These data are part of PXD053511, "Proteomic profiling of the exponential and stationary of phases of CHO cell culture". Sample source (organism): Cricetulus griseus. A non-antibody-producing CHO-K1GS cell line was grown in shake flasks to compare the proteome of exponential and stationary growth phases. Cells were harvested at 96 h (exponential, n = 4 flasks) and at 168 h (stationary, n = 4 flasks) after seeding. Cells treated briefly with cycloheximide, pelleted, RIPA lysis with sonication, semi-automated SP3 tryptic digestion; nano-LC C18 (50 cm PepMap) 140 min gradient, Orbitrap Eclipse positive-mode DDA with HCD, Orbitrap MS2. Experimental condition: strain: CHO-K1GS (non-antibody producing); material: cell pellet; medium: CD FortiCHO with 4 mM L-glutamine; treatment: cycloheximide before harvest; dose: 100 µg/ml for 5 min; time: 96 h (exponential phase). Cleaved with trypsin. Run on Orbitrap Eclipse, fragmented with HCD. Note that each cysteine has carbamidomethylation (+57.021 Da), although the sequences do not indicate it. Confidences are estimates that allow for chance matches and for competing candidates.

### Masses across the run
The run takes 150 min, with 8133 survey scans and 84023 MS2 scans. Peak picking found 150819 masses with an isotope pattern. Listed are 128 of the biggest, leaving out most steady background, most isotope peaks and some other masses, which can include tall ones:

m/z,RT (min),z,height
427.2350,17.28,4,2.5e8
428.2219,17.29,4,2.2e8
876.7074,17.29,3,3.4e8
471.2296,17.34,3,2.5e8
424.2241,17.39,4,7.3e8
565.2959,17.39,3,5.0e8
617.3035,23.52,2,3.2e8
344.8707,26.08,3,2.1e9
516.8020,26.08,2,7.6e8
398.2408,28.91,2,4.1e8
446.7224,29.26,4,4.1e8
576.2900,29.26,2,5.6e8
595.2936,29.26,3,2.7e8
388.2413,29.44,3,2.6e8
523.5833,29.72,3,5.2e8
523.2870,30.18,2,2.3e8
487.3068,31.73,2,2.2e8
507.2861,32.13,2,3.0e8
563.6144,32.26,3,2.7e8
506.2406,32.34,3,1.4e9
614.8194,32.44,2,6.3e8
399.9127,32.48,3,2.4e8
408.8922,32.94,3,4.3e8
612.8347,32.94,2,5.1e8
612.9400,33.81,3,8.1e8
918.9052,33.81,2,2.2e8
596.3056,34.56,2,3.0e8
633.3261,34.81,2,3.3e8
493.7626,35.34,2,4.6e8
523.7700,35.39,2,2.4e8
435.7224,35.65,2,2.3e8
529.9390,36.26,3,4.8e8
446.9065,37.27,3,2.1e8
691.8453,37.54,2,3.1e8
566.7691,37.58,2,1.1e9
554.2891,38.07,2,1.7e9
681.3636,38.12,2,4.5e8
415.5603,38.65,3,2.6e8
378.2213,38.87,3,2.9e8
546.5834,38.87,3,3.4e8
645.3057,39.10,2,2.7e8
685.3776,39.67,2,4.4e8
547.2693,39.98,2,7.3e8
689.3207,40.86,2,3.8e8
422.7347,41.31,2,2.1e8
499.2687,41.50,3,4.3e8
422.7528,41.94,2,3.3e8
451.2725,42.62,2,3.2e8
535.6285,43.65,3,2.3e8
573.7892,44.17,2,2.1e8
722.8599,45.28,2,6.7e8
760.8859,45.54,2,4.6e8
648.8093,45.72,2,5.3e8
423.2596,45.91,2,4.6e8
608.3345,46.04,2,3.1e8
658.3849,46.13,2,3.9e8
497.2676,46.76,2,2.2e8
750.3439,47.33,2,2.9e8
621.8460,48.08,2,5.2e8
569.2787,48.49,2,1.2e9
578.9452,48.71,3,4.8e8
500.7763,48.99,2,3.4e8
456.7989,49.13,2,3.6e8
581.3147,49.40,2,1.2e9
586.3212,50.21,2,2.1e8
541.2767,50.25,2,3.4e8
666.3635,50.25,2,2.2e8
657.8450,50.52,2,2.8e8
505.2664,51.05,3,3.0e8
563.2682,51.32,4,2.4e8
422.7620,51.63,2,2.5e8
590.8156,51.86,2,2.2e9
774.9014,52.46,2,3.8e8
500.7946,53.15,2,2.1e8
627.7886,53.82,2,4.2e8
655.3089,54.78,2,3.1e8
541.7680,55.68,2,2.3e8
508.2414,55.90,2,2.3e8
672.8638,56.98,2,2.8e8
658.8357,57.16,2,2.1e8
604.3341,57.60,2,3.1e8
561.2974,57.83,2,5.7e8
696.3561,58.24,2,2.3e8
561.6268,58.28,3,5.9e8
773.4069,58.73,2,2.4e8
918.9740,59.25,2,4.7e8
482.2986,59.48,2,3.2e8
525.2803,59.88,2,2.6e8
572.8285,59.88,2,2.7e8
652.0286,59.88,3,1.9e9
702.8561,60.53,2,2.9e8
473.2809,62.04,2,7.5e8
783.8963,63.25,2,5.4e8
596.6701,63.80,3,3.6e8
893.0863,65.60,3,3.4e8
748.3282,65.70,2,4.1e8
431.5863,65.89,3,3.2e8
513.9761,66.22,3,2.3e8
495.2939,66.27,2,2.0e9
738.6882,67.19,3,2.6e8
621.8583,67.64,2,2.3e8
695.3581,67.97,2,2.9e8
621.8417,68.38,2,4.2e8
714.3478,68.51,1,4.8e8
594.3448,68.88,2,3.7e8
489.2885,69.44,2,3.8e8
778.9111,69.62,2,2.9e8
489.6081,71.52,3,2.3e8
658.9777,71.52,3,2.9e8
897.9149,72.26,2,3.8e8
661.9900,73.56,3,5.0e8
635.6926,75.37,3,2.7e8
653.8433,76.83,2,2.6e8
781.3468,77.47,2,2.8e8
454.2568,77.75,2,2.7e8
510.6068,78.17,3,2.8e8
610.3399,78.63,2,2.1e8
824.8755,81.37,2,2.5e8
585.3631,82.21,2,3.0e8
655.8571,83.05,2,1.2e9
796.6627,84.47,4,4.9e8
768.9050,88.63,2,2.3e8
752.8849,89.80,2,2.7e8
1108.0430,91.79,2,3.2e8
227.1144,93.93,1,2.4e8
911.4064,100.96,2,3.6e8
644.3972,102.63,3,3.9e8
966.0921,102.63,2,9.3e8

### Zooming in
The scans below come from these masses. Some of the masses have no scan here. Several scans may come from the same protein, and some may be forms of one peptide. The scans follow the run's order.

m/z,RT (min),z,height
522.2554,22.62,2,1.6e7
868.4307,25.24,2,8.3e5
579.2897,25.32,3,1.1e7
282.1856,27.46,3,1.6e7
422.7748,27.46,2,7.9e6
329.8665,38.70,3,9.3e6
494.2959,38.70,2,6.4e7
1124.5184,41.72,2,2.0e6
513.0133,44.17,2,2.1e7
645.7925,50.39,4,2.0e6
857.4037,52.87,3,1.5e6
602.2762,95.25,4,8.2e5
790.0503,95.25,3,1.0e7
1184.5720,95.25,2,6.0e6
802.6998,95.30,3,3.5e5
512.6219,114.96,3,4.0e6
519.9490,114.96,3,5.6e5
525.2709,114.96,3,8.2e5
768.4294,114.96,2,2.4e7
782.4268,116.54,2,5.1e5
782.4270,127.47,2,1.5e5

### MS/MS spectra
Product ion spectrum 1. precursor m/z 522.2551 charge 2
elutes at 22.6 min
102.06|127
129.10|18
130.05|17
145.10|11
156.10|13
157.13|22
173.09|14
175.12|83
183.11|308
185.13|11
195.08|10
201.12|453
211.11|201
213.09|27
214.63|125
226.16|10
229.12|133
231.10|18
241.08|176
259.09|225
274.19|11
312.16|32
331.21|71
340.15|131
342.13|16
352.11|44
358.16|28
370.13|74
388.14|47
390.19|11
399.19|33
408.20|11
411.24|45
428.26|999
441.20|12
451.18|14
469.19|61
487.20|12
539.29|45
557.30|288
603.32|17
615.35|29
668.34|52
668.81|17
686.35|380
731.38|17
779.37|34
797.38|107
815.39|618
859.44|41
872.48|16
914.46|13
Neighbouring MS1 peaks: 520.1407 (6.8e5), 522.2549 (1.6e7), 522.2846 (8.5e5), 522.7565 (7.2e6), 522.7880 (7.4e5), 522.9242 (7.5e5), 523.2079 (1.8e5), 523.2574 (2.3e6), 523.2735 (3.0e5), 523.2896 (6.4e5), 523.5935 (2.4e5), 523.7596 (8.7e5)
Fragment annotation: {"175.12": "y1 +R", "274.19": "y2 +V", "331.21": "y3 +G", "428.26": "y4 +P", "214.63": "y4 2+", "557.30": "y5 +E", "686.35": "y6 +E", "815.39": "y7 +E", "408.20": "y7 2+", "914.46": "y8 +V", "229.12": "b2 +EV", "358.16": "b3 +E", "487.20": "b4 +E", "411.24": "y4-NH3", "539.29": "y5-H2O", "668.34": "y6-H2O", "797.38": "y7-H2O", "399.19": "y7-H2O 2+", "211.11": "b2-H2O", "340.15": "b3-H2O", "469.19": "b4-H2O", "102.06": "a1", "201.12": "a2", "231.10": "internal EE-CO", "241.08": "internal EE-H2O", "259.09": "internal EE", "370.13": "internal EEE-H2O", "388.14": "internal EEE"}
Match: EVEEEPGVR - 99%

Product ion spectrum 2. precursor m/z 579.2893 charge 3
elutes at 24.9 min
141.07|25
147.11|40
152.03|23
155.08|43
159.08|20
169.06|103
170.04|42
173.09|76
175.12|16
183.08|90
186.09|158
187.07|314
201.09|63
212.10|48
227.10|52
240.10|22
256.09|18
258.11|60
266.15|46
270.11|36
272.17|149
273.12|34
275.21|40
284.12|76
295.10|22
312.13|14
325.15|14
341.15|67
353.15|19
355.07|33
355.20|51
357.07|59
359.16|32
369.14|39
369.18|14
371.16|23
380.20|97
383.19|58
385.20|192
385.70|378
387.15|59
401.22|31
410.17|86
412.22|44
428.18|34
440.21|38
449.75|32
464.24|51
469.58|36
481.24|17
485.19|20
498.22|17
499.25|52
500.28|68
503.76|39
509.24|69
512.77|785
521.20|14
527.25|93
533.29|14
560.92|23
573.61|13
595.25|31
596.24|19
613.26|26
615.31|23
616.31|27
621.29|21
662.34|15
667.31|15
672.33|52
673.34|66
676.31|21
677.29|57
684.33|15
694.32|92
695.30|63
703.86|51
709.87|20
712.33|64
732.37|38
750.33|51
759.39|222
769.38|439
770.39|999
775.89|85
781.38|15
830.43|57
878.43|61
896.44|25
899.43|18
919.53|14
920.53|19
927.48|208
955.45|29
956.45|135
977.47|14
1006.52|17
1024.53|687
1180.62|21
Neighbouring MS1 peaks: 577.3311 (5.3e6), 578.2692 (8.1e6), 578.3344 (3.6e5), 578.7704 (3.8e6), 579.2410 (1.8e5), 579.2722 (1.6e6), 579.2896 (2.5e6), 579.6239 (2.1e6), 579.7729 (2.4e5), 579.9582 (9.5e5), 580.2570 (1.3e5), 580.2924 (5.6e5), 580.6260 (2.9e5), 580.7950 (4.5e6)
Fragment annotation: {"147.11": "y1 +K", "275.21": "y2 +K", "533.29": "y4 +EE", "662.34": "y5 +E", "759.39": "y6 +P", "380.20": "y6 2+", "830.43": "y7 +A", "927.48": "y8 +P", "464.24": "y8 2+", "1024.53": "y9 +P", "512.77": "y9 2+", "1180.62": "y11 +GV", "703.86": "y13 2+ +PE", "732.37": "y14 2+ +G", "775.89": "y15 2+ +S", "186.09": "b2 +GQ", "273.12": "b3 +S", "613.26": "b7", "712.33": "b8 +V", "977.47": "b11 +PPA", "1006.52": "y9-H2O", "503.76": "y9-H2O 2+", "169.06": "b2-NH3", "256.09": "b3-NH3", "312.13": "b4-H2O", "410.17": "b5-NH3", "595.25": "b7-H2O", "596.24": "b7-NH3", "694.32": "b8-H2O", "695.30": "b8-NH3", "684.33": "a8", "573.61": "p-NH3 3+", "266.15": "internal PPA", "284.12": "internal GPE", "341.15": "internal GPEG", "371.16": "internal SGPE", "383.19": "internal PEGV", "485.19": "internal PEEE", "621.29": "internal PPAPEE"}
Match: GQSGPEGVPPAPEEEKK - 99%
Apparently also in the isolation window: EAGEPGDVEPR (2+, m/z 578.27): y1 175.12, b2 201.09, b3 258.11, y2 272.17, b4 387.15, y3 401.22, y4 500.28, y5 615.31, y6 672.33, y7 769.38, y9 955.45

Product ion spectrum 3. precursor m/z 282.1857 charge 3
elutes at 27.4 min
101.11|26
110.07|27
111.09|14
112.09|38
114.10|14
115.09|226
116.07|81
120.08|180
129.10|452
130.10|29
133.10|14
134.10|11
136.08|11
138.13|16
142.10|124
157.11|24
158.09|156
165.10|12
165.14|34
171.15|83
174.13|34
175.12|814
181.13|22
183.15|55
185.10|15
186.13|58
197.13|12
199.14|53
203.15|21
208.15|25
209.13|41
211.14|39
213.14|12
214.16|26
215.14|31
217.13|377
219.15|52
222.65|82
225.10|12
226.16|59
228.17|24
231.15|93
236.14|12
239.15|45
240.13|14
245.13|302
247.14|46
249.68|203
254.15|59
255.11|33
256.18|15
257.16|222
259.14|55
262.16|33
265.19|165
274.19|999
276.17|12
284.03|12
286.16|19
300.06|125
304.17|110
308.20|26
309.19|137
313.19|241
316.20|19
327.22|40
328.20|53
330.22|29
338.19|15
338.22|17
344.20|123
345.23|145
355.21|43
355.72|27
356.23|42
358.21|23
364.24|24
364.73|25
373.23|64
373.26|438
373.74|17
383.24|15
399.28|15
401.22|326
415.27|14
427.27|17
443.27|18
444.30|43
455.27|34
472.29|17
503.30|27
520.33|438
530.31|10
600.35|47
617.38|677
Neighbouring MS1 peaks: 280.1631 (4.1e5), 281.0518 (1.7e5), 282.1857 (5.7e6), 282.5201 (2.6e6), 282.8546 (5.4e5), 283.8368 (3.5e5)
Fragment annotation: {"175.12": "y1 +R", "274.19": "y2 +V", "373.26": "y3 +V", "520.33": "y4 +F", "617.38": "y5 +P", "309.19": "y5 2+", "228.17": "b2 +VK", "472.29": "b4 +PF", "157.11": "y1-H2O", "158.09": "y1-NH3", "256.18": "y2-H2O", "257.16": "y2-NH3", "356.23": "y3-NH3", "503.30": "y4-NH3", "600.35": "y5-NH3", "364.73": "y6-NH3 2+", "211.14": "b2-NH3", "308.20": "b3-NH3", "455.27": "b4-NH3", "444.30": "a4", "171.15": "internal VV-CO", "199.14": "internal VV", "217.13": "internal PF-CO", "219.15": "internal FV-CO", "226.16": "internal KP", "245.13": "internal PF", "247.14": "internal FV", "344.20": "internal PFV", "373.23": "internal KPF", "443.27": "internal PFVV", "101.11": "immonium K", "112.09": "immonium R-NH3", "120.08": "immonium F"}
Match: VKPFVVR - 98%

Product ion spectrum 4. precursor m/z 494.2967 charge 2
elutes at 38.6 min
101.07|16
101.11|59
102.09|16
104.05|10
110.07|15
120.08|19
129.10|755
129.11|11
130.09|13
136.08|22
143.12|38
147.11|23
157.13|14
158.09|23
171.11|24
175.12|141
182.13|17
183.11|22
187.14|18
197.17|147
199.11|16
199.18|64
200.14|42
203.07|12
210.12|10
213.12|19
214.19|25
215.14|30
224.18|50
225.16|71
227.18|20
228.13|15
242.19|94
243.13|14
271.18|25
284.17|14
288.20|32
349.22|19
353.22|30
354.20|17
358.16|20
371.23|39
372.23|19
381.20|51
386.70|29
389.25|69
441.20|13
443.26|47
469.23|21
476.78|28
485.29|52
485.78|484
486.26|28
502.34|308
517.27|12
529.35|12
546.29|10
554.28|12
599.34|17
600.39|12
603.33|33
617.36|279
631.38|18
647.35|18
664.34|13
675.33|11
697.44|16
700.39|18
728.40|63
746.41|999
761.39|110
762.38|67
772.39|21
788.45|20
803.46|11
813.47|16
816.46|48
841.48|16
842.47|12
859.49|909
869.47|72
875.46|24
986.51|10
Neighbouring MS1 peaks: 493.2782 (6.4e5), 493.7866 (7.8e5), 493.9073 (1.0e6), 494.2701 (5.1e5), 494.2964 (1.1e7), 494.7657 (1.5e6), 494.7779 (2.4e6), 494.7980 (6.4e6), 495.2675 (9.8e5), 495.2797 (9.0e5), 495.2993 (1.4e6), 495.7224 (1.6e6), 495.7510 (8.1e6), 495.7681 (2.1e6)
Fragment annotation: {"175.12": "y1 +R", "288.20": "y2 +L", "389.25": "y3 +T", "502.34": "y4 +L", "617.36": "y5 +D", "746.41": "y6 +E", "859.49": "y7 +L", "242.19": "b2 +KL", "371.23": "b3 +E", "486.26": "b4 +D", "599.34": "b5 +L", "700.39": "b6 +T", "813.47": "b7 +L", "158.09": "y1-NH3", "271.18": "y2-NH3", "372.23": "y3-NH3", "728.40": "y6-H2O", "841.48": "y7-H2O", "842.47": "y7-NH3", "224.18": "b2-H2O", "225.16": "b2-NH3", "353.22": "b3-H2O", "354.20": "b3-NH3", "469.23": "b4-NH3", "101.11": "a1", "214.19": "a2", "485.29": "p-H2O 2+", "485.78": "p-NH3 2+", "187.14": "internal LT-CO", "215.14": "internal LT", "243.13": "internal LE", "358.16": "internal LED"}
Match: KLEDLTLR - 99%

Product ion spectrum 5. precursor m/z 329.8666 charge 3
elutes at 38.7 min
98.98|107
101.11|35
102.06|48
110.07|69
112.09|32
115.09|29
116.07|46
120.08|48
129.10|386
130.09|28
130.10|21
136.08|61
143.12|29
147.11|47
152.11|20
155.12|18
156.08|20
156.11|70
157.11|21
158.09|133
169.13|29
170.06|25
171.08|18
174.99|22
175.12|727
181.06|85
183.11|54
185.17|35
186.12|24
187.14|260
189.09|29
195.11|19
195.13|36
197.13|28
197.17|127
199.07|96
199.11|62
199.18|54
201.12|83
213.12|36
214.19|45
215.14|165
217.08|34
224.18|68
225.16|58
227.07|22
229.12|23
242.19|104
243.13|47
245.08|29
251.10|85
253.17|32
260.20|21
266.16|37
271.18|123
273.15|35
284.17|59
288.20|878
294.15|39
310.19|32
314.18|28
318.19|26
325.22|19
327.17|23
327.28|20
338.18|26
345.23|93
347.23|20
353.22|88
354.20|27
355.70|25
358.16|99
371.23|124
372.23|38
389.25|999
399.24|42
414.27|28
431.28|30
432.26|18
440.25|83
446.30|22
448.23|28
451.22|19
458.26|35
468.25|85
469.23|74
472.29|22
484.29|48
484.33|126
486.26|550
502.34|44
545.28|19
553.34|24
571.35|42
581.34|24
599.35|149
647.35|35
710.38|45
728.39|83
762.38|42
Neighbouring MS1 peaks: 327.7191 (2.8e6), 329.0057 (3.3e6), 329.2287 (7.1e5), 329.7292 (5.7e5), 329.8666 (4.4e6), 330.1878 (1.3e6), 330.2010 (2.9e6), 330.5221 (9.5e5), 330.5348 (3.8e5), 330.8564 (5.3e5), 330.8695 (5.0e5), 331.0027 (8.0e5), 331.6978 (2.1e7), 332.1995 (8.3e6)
Same neutral mass as scan 4, at another charge and at about the same time. Recurring here: scan 4's b2, b3, b4, y1, y2, y3 and y4.
Fragment annotation: {"175.12": "y1 +R", "288.20": "y2 +L", "389.25": "y3 +T", "195.13": "y3 2+", "502.34": "y4 +L", "242.19": "b2 +KL", "371.23": "b3 +E", "486.26": "b4 +D", "157.11": "y1-H2O", "158.09": "y1-NH3", "271.18": "y2-NH3", "372.23": "y3-NH3", "186.12": "y3-H2O 2+", "484.33": "y4-H2O", "728.39": "y6-H2O", "224.18": "b2-H2O", "225.16": "b2-NH3", "353.22": "b3-H2O", "354.20": "b3-NH3", "468.25": "b4-H2O", "469.23": "b4-NH3", "581.34": "b5-H2O", "101.11": "a1", "214.19": "a2", "458.26": "a4", "187.14": "internal LT-CO", "197.13": "internal LT-H2O", "201.12": "internal DL-CO", "215.14": "internal LT", "217.08": "internal ED-CO", "227.07": "internal ED-H2O", "229.12": "internal DL", "243.13": "internal LE", "245.08": "internal ED", "358.16": "internal LED", "102.06": "immonium E", "112.09": "immonium R-NH3"}
Match: KLEDLTLR - 99%

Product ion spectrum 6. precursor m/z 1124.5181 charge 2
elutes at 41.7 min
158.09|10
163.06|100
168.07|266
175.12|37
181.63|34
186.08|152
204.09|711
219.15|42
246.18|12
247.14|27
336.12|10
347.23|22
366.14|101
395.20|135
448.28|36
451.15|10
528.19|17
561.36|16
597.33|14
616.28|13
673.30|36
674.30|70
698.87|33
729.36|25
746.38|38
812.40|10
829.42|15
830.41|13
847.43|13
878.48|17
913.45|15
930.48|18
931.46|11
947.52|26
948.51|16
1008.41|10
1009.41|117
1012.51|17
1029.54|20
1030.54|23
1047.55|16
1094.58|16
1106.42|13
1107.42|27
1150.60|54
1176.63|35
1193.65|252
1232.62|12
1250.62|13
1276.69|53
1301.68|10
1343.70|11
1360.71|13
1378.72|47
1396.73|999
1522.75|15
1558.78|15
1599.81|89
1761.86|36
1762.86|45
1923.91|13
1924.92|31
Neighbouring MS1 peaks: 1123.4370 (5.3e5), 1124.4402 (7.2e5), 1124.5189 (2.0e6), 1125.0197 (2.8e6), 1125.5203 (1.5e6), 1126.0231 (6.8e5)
Fragment annotation: {"246.18": "y2 +VK", "347.23": "y3 +T", "448.28": "y4 +T", "561.36": "y5 +L", "947.52": "y9", "1094.58": "y10 +F", "247.14": "b2 +VF", "746.38": "b7", "847.43": "b8 +T", "1047.55": "b10 +TV", "616.28": "b6-NH3", "729.36": "b7-NH3", "829.42": "b8-H2O", "830.41": "b8-NH3", "930.48": "b9-H2O", "1029.54": "b10-H2O", "219.15": "a2", "168.07": "HexNAc-2H2O", "186.08": "HexNAc-H2O", "204.09": "HexNAc", "366.14": "HexHexNAc", "528.19": "Hex2HexNAc", "597.33": "Y0 2+", "698.87": "Y1 2+", "1193.65": "Y0", "1396.73": "Y1", "1599.81": "Y2", "1761.86": "Y3", "1923.91": "Y4", "1030.54": "b10-H2O iso1", "1762.86": "Y3 iso1"}
Match: VFGSQN(+1054.37)LTTVK - 90%

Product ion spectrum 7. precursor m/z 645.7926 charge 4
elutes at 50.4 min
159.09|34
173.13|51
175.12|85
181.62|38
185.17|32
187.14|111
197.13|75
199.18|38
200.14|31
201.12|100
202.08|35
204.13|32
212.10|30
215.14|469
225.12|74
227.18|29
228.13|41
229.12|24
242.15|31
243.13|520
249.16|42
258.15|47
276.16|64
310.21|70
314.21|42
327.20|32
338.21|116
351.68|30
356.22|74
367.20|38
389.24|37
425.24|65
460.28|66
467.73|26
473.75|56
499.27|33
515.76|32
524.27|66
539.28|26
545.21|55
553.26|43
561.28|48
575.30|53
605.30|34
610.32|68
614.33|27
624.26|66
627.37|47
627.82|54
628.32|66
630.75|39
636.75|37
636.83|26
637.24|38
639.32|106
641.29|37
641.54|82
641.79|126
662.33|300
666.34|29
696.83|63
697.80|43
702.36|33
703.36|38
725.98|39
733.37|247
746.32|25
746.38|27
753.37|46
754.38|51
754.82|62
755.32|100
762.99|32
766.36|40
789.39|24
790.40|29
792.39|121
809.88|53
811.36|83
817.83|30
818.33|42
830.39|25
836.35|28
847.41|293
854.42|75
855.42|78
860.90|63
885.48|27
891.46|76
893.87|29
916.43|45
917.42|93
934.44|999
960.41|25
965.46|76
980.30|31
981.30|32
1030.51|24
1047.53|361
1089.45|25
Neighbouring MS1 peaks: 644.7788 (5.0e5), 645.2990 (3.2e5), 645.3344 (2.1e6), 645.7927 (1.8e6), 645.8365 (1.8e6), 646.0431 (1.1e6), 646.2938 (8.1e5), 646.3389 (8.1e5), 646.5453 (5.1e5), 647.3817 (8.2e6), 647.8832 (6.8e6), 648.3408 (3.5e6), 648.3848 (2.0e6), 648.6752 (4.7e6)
Fragment annotation: no ion series assigned
Match: not identified

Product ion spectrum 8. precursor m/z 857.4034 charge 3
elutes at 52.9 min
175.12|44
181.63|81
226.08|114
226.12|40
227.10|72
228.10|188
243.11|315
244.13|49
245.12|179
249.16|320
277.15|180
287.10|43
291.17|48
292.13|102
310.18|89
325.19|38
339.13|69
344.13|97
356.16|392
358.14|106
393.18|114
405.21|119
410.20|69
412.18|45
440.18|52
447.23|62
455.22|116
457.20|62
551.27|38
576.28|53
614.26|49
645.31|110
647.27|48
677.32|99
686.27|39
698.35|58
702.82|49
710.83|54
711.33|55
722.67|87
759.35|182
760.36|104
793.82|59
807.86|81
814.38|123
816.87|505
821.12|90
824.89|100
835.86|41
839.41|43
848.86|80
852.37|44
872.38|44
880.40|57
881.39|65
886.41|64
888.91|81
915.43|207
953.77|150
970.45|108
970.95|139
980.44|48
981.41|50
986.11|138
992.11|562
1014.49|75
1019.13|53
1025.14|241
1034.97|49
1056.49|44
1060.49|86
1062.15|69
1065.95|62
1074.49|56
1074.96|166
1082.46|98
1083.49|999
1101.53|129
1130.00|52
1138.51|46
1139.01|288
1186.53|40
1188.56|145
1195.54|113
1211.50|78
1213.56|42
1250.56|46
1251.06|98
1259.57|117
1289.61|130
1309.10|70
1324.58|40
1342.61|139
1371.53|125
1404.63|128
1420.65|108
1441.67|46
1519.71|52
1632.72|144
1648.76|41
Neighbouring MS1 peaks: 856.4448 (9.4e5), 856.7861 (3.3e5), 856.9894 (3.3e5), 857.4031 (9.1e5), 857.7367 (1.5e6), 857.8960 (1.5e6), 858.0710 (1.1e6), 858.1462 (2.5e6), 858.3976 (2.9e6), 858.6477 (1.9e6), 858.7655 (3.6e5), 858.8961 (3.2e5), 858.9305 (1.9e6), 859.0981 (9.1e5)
Fragment annotation: {"291.17": "y3 +SGK", "1420.65": "y12", "710.83": "y12 2+", "1519.71": "y13 +V", "760.36": "y13 2+", "1648.76": "y14 +E", "824.89": "y14 2+", "888.91": "y15 2+ +Q", "970.45": "y16 2+ +Y", "1034.97": "y17 2+ +E", "1083.49": "y18 2+ +P", "722.67": "y18 3+", "277.15": "b2 +LY", "405.21": "b3 +Q", "645.31": "y6-NH3", "880.40": "y15-NH3 2+", "1074.49": "y18-H2O 2+", "1138.51": "y19-H2O 2+", "1139.01": "y19-NH3 2+", "1074.96": "b17-H2O 2+", "249.16": "a2", "647.27": "internal PEYQE", "711.33": "y12 2+ iso1", "970.95": "y16 2+ iso1"}
Match: LYQPEYQEVS(+27.99)TEEQREEISGK - 20% / LYQPEYQEVST(+27.99)EEQREEISGK - 10%
Localization is not certain.

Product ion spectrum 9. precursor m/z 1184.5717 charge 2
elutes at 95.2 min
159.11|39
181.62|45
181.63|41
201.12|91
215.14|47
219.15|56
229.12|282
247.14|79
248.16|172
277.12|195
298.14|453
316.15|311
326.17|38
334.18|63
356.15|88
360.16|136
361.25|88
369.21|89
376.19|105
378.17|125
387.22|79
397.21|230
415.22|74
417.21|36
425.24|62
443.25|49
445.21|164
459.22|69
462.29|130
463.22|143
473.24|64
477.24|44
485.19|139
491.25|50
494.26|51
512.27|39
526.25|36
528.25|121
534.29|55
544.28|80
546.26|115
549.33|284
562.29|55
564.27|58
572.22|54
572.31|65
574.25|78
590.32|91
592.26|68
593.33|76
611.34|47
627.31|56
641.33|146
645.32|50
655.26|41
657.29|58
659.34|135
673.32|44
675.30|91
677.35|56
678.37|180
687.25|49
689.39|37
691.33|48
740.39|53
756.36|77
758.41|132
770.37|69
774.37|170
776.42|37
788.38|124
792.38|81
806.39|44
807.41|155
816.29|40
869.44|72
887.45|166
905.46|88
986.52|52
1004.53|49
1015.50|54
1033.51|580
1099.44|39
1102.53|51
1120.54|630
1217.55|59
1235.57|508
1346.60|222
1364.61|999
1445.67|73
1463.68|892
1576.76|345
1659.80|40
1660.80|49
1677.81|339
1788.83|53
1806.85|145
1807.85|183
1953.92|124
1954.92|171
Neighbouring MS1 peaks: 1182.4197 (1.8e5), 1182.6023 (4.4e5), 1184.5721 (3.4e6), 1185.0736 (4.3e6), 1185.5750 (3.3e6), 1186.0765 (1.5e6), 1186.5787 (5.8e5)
Fragment annotation: {"248.16": "y2 +TK", "361.25": "y3 +L", "462.29": "y4 +T", "549.33": "y5 +S", "678.37": "y6 +E", "807.41": "y7 +E", "1033.51": "y9 +PE", "1120.54": "y10 +S", "1235.57": "y11 +D", "1364.61": "y12 +E", "1463.68": "y13 +V", "1576.76": "y14 +L", "1677.81": "y15 +T", "1806.85": "y16 +E", "1953.92": "y17 +F", "229.12": "b2 +VE", "316.15": "b3 +S", "415.22": "b4 +V", "562.29": "b5 +F", "691.33": "b6 +E", "792.38": "b7 +T", "905.46": "b8 +L", "1004.53": "b9 +V", "1015.50": "y9-H2O", "1102.53": "y10-H2O", "1217.55": "y11-H2O", "1346.60": "y12-H2O", "1445.67": "y13-H2O", "1659.80": "y15-H2O", "1788.83": "y16-H2O", "298.14": "b3-H2O", "397.21": "b4-H2O", "544.28": "b5-H2O", "673.32": "b6-H2O", "774.37": "b7-H2O", "887.45": "b8-H2O", "986.52": "b9-H2O", "201.12": "a2", "387.22": "a4", "534.29": "a5", "215.14": "internal TL", "219.15": "internal VF-CO", "247.14": "internal VF", "277.12": "internal FE", "334.18": "internal SVF", "356.15": "internal PEE", "360.16": "internal FET-H2O", "376.19": "internal VFE", "378.17": "internal FET", "443.25": "internal ETLV", "463.22": "internal ESVF", "477.24": "internal VFET", "485.19": "internal PEEE", "491.25": "internal FETL", "572.22": "internal PEEES", "1660.80": "y15-H2O iso1", "1807.85": "y16 iso1", "1954.92": "y17 iso1"}
Match: VESVFETLVEDSPEEESTLTK - 99%

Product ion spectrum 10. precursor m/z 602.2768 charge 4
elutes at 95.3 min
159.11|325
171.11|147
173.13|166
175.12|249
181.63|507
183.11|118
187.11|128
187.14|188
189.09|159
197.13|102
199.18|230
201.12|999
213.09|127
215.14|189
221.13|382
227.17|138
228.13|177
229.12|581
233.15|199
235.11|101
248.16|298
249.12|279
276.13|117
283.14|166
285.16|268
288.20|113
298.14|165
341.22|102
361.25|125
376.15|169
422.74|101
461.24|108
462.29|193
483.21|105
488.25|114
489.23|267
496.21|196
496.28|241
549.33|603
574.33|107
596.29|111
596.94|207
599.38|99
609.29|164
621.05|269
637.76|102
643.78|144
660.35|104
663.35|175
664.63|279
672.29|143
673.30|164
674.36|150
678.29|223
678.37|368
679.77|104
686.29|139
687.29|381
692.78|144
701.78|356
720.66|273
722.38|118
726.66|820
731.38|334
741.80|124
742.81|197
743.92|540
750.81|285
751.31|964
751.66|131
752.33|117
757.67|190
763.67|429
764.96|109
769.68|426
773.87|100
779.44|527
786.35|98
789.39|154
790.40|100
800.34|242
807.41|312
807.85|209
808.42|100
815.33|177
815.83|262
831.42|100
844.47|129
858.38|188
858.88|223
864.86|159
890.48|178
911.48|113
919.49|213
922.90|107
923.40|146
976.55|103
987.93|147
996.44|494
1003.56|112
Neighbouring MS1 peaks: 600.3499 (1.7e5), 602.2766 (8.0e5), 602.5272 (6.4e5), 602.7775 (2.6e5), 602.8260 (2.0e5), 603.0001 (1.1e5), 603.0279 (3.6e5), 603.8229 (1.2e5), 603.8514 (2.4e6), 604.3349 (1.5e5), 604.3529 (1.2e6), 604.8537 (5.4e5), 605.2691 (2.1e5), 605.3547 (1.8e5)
Relative to scan 9, the neutral mass is about 37.95 Da heavier. The peaks in common include scan 9's b2, y2, y3, y4, y5, y6 and y7.
Fragment annotation: {"248.16": "y2 +TK", "361.25": "y3 +L", "462.29": "y4 +T", "549.33": "y5 +S", "678.37": "y6 +E", "807.41": "y7 +E", "701.78": "y12 2+", "751.31": "y13 2+ +V", "807.85": "y14 2+ +L", "858.38": "y15 2+ +T", "922.90": "y16 2+ +E", "996.44": "y17 2+ +F", "229.12": "b2 +VE", "660.35": "y6-H2O", "692.78": "y12-H2O 2+", "987.93": "y17-NH3 2+", "298.14": "b3-H2O", "201.12": "a2", "858.88": "y15 2+ iso1", "923.40": "y16 2+ iso1"}
Match: VESVFETLVEDSPEEESTLTK + a calcium ion in place of two protons (+37.947 Da) (site open) - 90%

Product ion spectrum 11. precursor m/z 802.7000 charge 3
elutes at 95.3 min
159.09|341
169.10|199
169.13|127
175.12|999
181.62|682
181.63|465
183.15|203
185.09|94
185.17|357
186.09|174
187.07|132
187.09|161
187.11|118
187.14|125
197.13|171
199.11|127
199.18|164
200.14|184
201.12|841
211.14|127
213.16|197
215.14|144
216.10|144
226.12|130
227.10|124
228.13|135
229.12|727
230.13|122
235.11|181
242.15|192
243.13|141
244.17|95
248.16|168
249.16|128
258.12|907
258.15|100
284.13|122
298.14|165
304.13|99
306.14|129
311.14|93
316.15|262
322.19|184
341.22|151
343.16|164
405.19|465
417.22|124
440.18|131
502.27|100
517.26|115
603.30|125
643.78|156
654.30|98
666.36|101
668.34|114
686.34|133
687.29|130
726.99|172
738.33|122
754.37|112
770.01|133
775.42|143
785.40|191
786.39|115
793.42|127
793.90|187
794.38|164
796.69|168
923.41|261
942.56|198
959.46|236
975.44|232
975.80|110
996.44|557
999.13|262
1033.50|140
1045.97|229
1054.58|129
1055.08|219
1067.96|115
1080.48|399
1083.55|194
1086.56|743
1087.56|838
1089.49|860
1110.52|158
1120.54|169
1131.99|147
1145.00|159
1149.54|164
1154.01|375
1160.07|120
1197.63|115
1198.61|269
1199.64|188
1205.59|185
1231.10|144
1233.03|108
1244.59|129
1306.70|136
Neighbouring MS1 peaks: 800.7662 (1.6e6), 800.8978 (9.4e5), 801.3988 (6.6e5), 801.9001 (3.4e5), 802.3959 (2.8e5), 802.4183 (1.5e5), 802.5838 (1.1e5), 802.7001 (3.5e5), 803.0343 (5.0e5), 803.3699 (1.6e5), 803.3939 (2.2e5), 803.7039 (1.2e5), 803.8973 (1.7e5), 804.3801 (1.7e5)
Fragment annotation: {"248.16": "y2 +TK", "1033.50": "y9", "517.26": "y9 2+", "1120.54": "y10 +S", "996.44": "y17 2+", "1045.97": "y18 2+ +V", "1089.49": "y19 2+ +S", "1154.01": "y20 2+ +E", "229.12": "b2 +VE", "316.15": "b3 +S", "1080.48": "y19-H2O 2+", "1145.00": "y20-H2O 2+", "298.14": "b3-H2O", "201.12": "a2", "796.69": "p-H2O 3+"}
Match: VESVFETLVEDSPEEESTLTK + a calcium ion in place of two protons (+37.947 Da) (site open) - 40%

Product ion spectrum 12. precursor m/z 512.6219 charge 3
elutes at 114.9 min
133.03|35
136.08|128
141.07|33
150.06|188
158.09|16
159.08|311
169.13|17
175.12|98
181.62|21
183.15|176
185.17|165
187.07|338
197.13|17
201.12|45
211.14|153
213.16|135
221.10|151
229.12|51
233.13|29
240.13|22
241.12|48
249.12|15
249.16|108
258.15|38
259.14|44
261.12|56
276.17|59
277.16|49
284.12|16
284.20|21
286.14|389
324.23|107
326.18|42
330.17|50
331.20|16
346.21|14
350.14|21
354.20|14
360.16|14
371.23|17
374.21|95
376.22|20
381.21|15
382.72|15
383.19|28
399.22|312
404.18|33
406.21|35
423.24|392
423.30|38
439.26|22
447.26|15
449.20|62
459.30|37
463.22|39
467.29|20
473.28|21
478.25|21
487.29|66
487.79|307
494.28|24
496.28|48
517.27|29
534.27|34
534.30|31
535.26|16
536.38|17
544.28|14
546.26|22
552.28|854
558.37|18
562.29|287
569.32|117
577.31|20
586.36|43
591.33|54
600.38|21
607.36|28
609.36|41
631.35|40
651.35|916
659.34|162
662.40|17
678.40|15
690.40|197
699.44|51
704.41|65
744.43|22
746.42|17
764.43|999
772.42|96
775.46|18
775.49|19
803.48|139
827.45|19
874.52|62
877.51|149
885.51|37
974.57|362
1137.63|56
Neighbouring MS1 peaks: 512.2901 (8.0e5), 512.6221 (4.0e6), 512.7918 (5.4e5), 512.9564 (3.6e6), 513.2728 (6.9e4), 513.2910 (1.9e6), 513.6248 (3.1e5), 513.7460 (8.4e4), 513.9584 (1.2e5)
Fragment annotation: {"175.12": "y1 +R", "276.17": "y2 +T", "423.24": "y3 +F", "552.28": "y4 +E", "651.35": "y5 +V", "326.18": "y5 2+", "764.43": "y6 +L", "382.72": "y6 2+", "877.51": "y7 +I", "439.26": "y7 2+", "974.57": "y8 +P", "487.79": "y8 2+", "1137.63": "y9 +Y", "569.32": "y9 2+", "187.07": "b2 +DA", "286.14": "b3 +V", "399.22": "b4 +I", "562.29": "b5 +Y", "659.34": "b6 +P", "772.42": "b7 +I", "885.51": "b8 +L", "158.09": "y1-NH3", "259.14": "y2-NH3", "406.21": "y3-NH3", "534.27": "y4-H2O", "535.26": "y4-NH3", "746.42": "y6-H2O", "374.21": "y6-NH3 2+", "381.21": "b4-H2O", "544.28": "b5-H2O", "159.08": "a2", "258.15": "a3", "371.23": "a4", "534.30": "a5", "631.35": "a6", "744.43": "a7", "183.15": "internal PI-CO", "185.17": "internal VI-CO", "201.12": "internal VE-CO", "211.14": "internal PI", "213.16": "internal VI", "229.12": "internal VE", "233.13": "internal YP-CO", "249.12": "internal FT", "249.16": "internal IY-CO", "261.12": "internal YP", "277.16": "internal IY", "284.20": "internal AVI", "324.23": "internal PIL", "376.22": "internal VIY", "423.30": "internal PILV", "447.26": "internal AVIY", "473.28": "internal VIYP", "487.29": "internal IYPI", "136.08": "immonium Y"}
Match: DAVIYPILVEFTR - 99%

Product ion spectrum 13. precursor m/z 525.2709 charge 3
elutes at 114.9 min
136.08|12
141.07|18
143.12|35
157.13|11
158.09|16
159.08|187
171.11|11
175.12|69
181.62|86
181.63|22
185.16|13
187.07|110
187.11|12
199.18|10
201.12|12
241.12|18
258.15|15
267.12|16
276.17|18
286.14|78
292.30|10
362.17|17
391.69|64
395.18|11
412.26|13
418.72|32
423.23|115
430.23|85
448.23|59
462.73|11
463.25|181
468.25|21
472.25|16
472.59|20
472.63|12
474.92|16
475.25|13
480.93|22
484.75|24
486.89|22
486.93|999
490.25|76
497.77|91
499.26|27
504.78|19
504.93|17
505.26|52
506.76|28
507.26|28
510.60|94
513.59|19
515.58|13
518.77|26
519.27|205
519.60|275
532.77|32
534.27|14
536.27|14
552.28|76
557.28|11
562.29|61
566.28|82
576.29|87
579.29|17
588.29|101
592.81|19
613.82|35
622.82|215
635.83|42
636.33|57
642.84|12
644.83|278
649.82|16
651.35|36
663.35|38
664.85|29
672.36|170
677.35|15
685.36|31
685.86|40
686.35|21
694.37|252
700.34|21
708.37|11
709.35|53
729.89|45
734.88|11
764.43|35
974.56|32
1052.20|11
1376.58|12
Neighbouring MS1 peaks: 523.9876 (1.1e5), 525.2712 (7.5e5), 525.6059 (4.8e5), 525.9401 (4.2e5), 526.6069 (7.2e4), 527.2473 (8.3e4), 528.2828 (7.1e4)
Fragment annotation: no ion series assigned
Match: unidentified

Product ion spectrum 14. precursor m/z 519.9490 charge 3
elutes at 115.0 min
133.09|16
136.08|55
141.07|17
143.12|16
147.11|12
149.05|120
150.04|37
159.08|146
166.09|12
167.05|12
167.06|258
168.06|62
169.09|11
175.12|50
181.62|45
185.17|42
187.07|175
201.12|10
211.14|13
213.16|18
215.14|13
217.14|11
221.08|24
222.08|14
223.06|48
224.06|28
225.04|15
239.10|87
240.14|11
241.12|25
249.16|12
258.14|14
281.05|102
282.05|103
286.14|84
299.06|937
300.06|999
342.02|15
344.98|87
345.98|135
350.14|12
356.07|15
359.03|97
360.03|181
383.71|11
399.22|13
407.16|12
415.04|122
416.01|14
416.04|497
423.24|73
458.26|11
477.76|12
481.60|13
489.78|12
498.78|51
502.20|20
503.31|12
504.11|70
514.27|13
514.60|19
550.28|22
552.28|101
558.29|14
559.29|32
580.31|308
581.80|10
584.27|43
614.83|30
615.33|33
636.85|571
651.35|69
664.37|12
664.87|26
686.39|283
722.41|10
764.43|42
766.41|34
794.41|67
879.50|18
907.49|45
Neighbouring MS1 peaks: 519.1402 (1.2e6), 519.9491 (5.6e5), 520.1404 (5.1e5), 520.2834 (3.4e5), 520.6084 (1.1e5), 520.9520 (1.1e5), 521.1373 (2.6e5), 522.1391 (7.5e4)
Fragment annotation: no ion series assigned
Match: unidentified

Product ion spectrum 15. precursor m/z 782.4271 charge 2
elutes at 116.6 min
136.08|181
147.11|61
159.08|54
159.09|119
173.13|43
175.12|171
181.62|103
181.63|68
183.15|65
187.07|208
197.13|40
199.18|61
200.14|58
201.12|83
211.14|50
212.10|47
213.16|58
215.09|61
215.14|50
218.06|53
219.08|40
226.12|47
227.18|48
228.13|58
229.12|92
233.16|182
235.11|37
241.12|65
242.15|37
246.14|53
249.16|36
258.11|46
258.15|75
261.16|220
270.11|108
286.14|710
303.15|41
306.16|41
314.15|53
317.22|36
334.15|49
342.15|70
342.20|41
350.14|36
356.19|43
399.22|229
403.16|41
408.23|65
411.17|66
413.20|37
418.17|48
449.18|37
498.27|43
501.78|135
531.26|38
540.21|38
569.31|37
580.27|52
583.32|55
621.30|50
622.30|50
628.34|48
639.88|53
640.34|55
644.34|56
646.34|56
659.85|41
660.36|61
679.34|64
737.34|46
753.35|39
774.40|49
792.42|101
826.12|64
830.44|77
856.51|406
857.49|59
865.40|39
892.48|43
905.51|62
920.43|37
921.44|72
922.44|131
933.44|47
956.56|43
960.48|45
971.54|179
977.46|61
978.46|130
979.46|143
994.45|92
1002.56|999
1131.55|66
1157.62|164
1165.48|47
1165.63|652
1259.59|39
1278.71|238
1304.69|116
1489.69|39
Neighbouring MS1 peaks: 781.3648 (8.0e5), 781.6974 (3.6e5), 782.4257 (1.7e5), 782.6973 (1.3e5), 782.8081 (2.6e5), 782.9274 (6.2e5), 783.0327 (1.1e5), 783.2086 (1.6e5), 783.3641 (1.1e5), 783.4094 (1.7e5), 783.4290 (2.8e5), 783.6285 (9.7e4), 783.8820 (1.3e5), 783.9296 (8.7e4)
Relative to scan 12, the neutral mass is about 28.00 Da heavier. The peaks in common include that scan's b2, b3, b4 and y1. Moved by the same mass: scan 12's y4 to 580.27, y5 to 679.34, y6 to 792.42, y7 to 905.51, y8 to 1002.56.
Fragment annotation: {"175.12": "y1 +R", "580.27": "y4 +EFT(+27.99)", "679.34": "y5 +V", "792.42": "y6 +L", "905.51": "y7 +I", "1002.56": "y8 +P", "501.78": "y8 2+", "1165.63": "y9 +Y", "583.32": "y9 2+", "1278.71": "y10 +I", "187.07": "b2 +DA", "286.14": "b3 +V", "399.22": "b4 +I", "159.08": "a2", "258.15": "a3", "183.15": "internal PI-CO", "199.18": "internal IL-CO", "201.12": "internal VE-CO", "211.14": "internal PI", "213.16": "internal VI", "227.18": "internal IL", "229.12": "internal VE", "342.20": "internal LVE", "136.08": "immonium Y"}
Match: DAVIYPILVEFT(+27.99)R - 85%

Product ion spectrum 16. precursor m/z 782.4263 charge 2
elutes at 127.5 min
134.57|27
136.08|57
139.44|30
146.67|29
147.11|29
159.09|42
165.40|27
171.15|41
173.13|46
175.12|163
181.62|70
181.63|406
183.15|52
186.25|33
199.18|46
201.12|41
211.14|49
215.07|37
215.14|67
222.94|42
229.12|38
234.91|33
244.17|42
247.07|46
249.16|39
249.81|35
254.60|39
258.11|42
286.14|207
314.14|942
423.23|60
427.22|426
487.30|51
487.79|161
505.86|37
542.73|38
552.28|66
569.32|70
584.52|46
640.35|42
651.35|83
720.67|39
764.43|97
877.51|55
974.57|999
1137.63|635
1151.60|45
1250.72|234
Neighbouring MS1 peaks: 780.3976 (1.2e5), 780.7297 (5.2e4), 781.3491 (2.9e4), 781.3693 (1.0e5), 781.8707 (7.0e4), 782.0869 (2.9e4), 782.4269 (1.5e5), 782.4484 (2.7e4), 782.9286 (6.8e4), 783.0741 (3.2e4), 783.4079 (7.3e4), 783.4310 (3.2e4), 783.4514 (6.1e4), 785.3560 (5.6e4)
Relative to scan 12, this peptide measures about 27.99 Da heavier. Shared peaks include that scan's y4, y5, y6, y7, y8, y8 2+, y9 and y9 2+. Shifted by that mass: that scan's b2 to 215.07, b3 to 314.14, b4 to 427.22.
Fragment annotation: {"175.12": "y1 +R", "423.23": "y3 +FT", "552.28": "y4 +E", "651.35": "y5 +V", "764.43": "y6 +L", "877.51": "y7 +I", "974.57": "y8 +P", "487.79": "y8 2+", "1137.63": "y9 +Y", "569.32": "y9 2+", "1250.72": "y10 +I", "215.07": "b2 +(+27.99)-DA", "314.14": "b3 +V", "427.22": "b4 +I", "286.14": "a3", "183.15": "internal PI-CO", "201.12": "internal VE-CO", "211.14": "internal PI", "229.12": "internal VE", "487.30": "internal IYPI", "136.08": "immonium Y"}
Match: (+27.99)-DAVIYPILVEFTR - 85%

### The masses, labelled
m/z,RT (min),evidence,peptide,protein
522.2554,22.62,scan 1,EVEEEPGVR,HYOU1
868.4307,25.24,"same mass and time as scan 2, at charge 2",GQSGPEGVPPAPEEEKK,HYOU1
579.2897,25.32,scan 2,GQSGPEGVPPAPEEEKK,HYOU1
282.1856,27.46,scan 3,VKPFVVR,HYOU1
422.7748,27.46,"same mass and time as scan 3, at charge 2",VKPFVVR,HYOU1
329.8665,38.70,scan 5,KLEDLTLR,HYOU1
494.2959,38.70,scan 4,KLEDLTLR,HYOU1
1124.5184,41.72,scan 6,VFGSQN(+1054.37)LTTVK,HYOU1
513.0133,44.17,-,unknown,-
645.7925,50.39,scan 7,unknown,-
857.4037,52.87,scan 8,LYQPEYQEVS(+27.99)TEEQREEISGK (only a guess),"HYOU1, if the peptide is right"
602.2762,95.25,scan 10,VESVFETLVEDSPEEESTLTK with a calcium ion in place of two protons (+37.947 Da); the site is not settled,HYOU1
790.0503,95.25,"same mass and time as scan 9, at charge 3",VESVFETLVEDSPEEESTLTK,HYOU1
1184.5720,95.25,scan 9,VESVFETLVEDSPEEESTLTK,HYOU1
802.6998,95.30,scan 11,"VESVFETLVEDSPEEESTLTK, carrying a calcium ion in place of two protons (+37.947 Da) at an undetermined site (only a guess)","HYOU1, if the peptide is right"
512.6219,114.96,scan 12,DAVIYPILVEFTR,HYOU1
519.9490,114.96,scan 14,unknown,-
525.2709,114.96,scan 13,unknown,-
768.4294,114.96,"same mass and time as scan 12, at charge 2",DAVIYPILVEFTR,HYOU1
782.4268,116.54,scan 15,DAVIYPILVEFT(+27.99)R,HYOU1
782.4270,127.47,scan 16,(+27.99)-DAVIYPILVEFTR,HYOU1

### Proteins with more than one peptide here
- Scans 1, 2, 3, 4, 5, 6, 9, 10, 12, 15 and 16: 7 peptides of Hypoxia up-regulated protein 1 (HYOU1, Q60432). These scans cover residues 432-460, 510-520, 556-576, 670-686 and 722-729 of its 999 residues. Scans 8 and 11 may belong here too.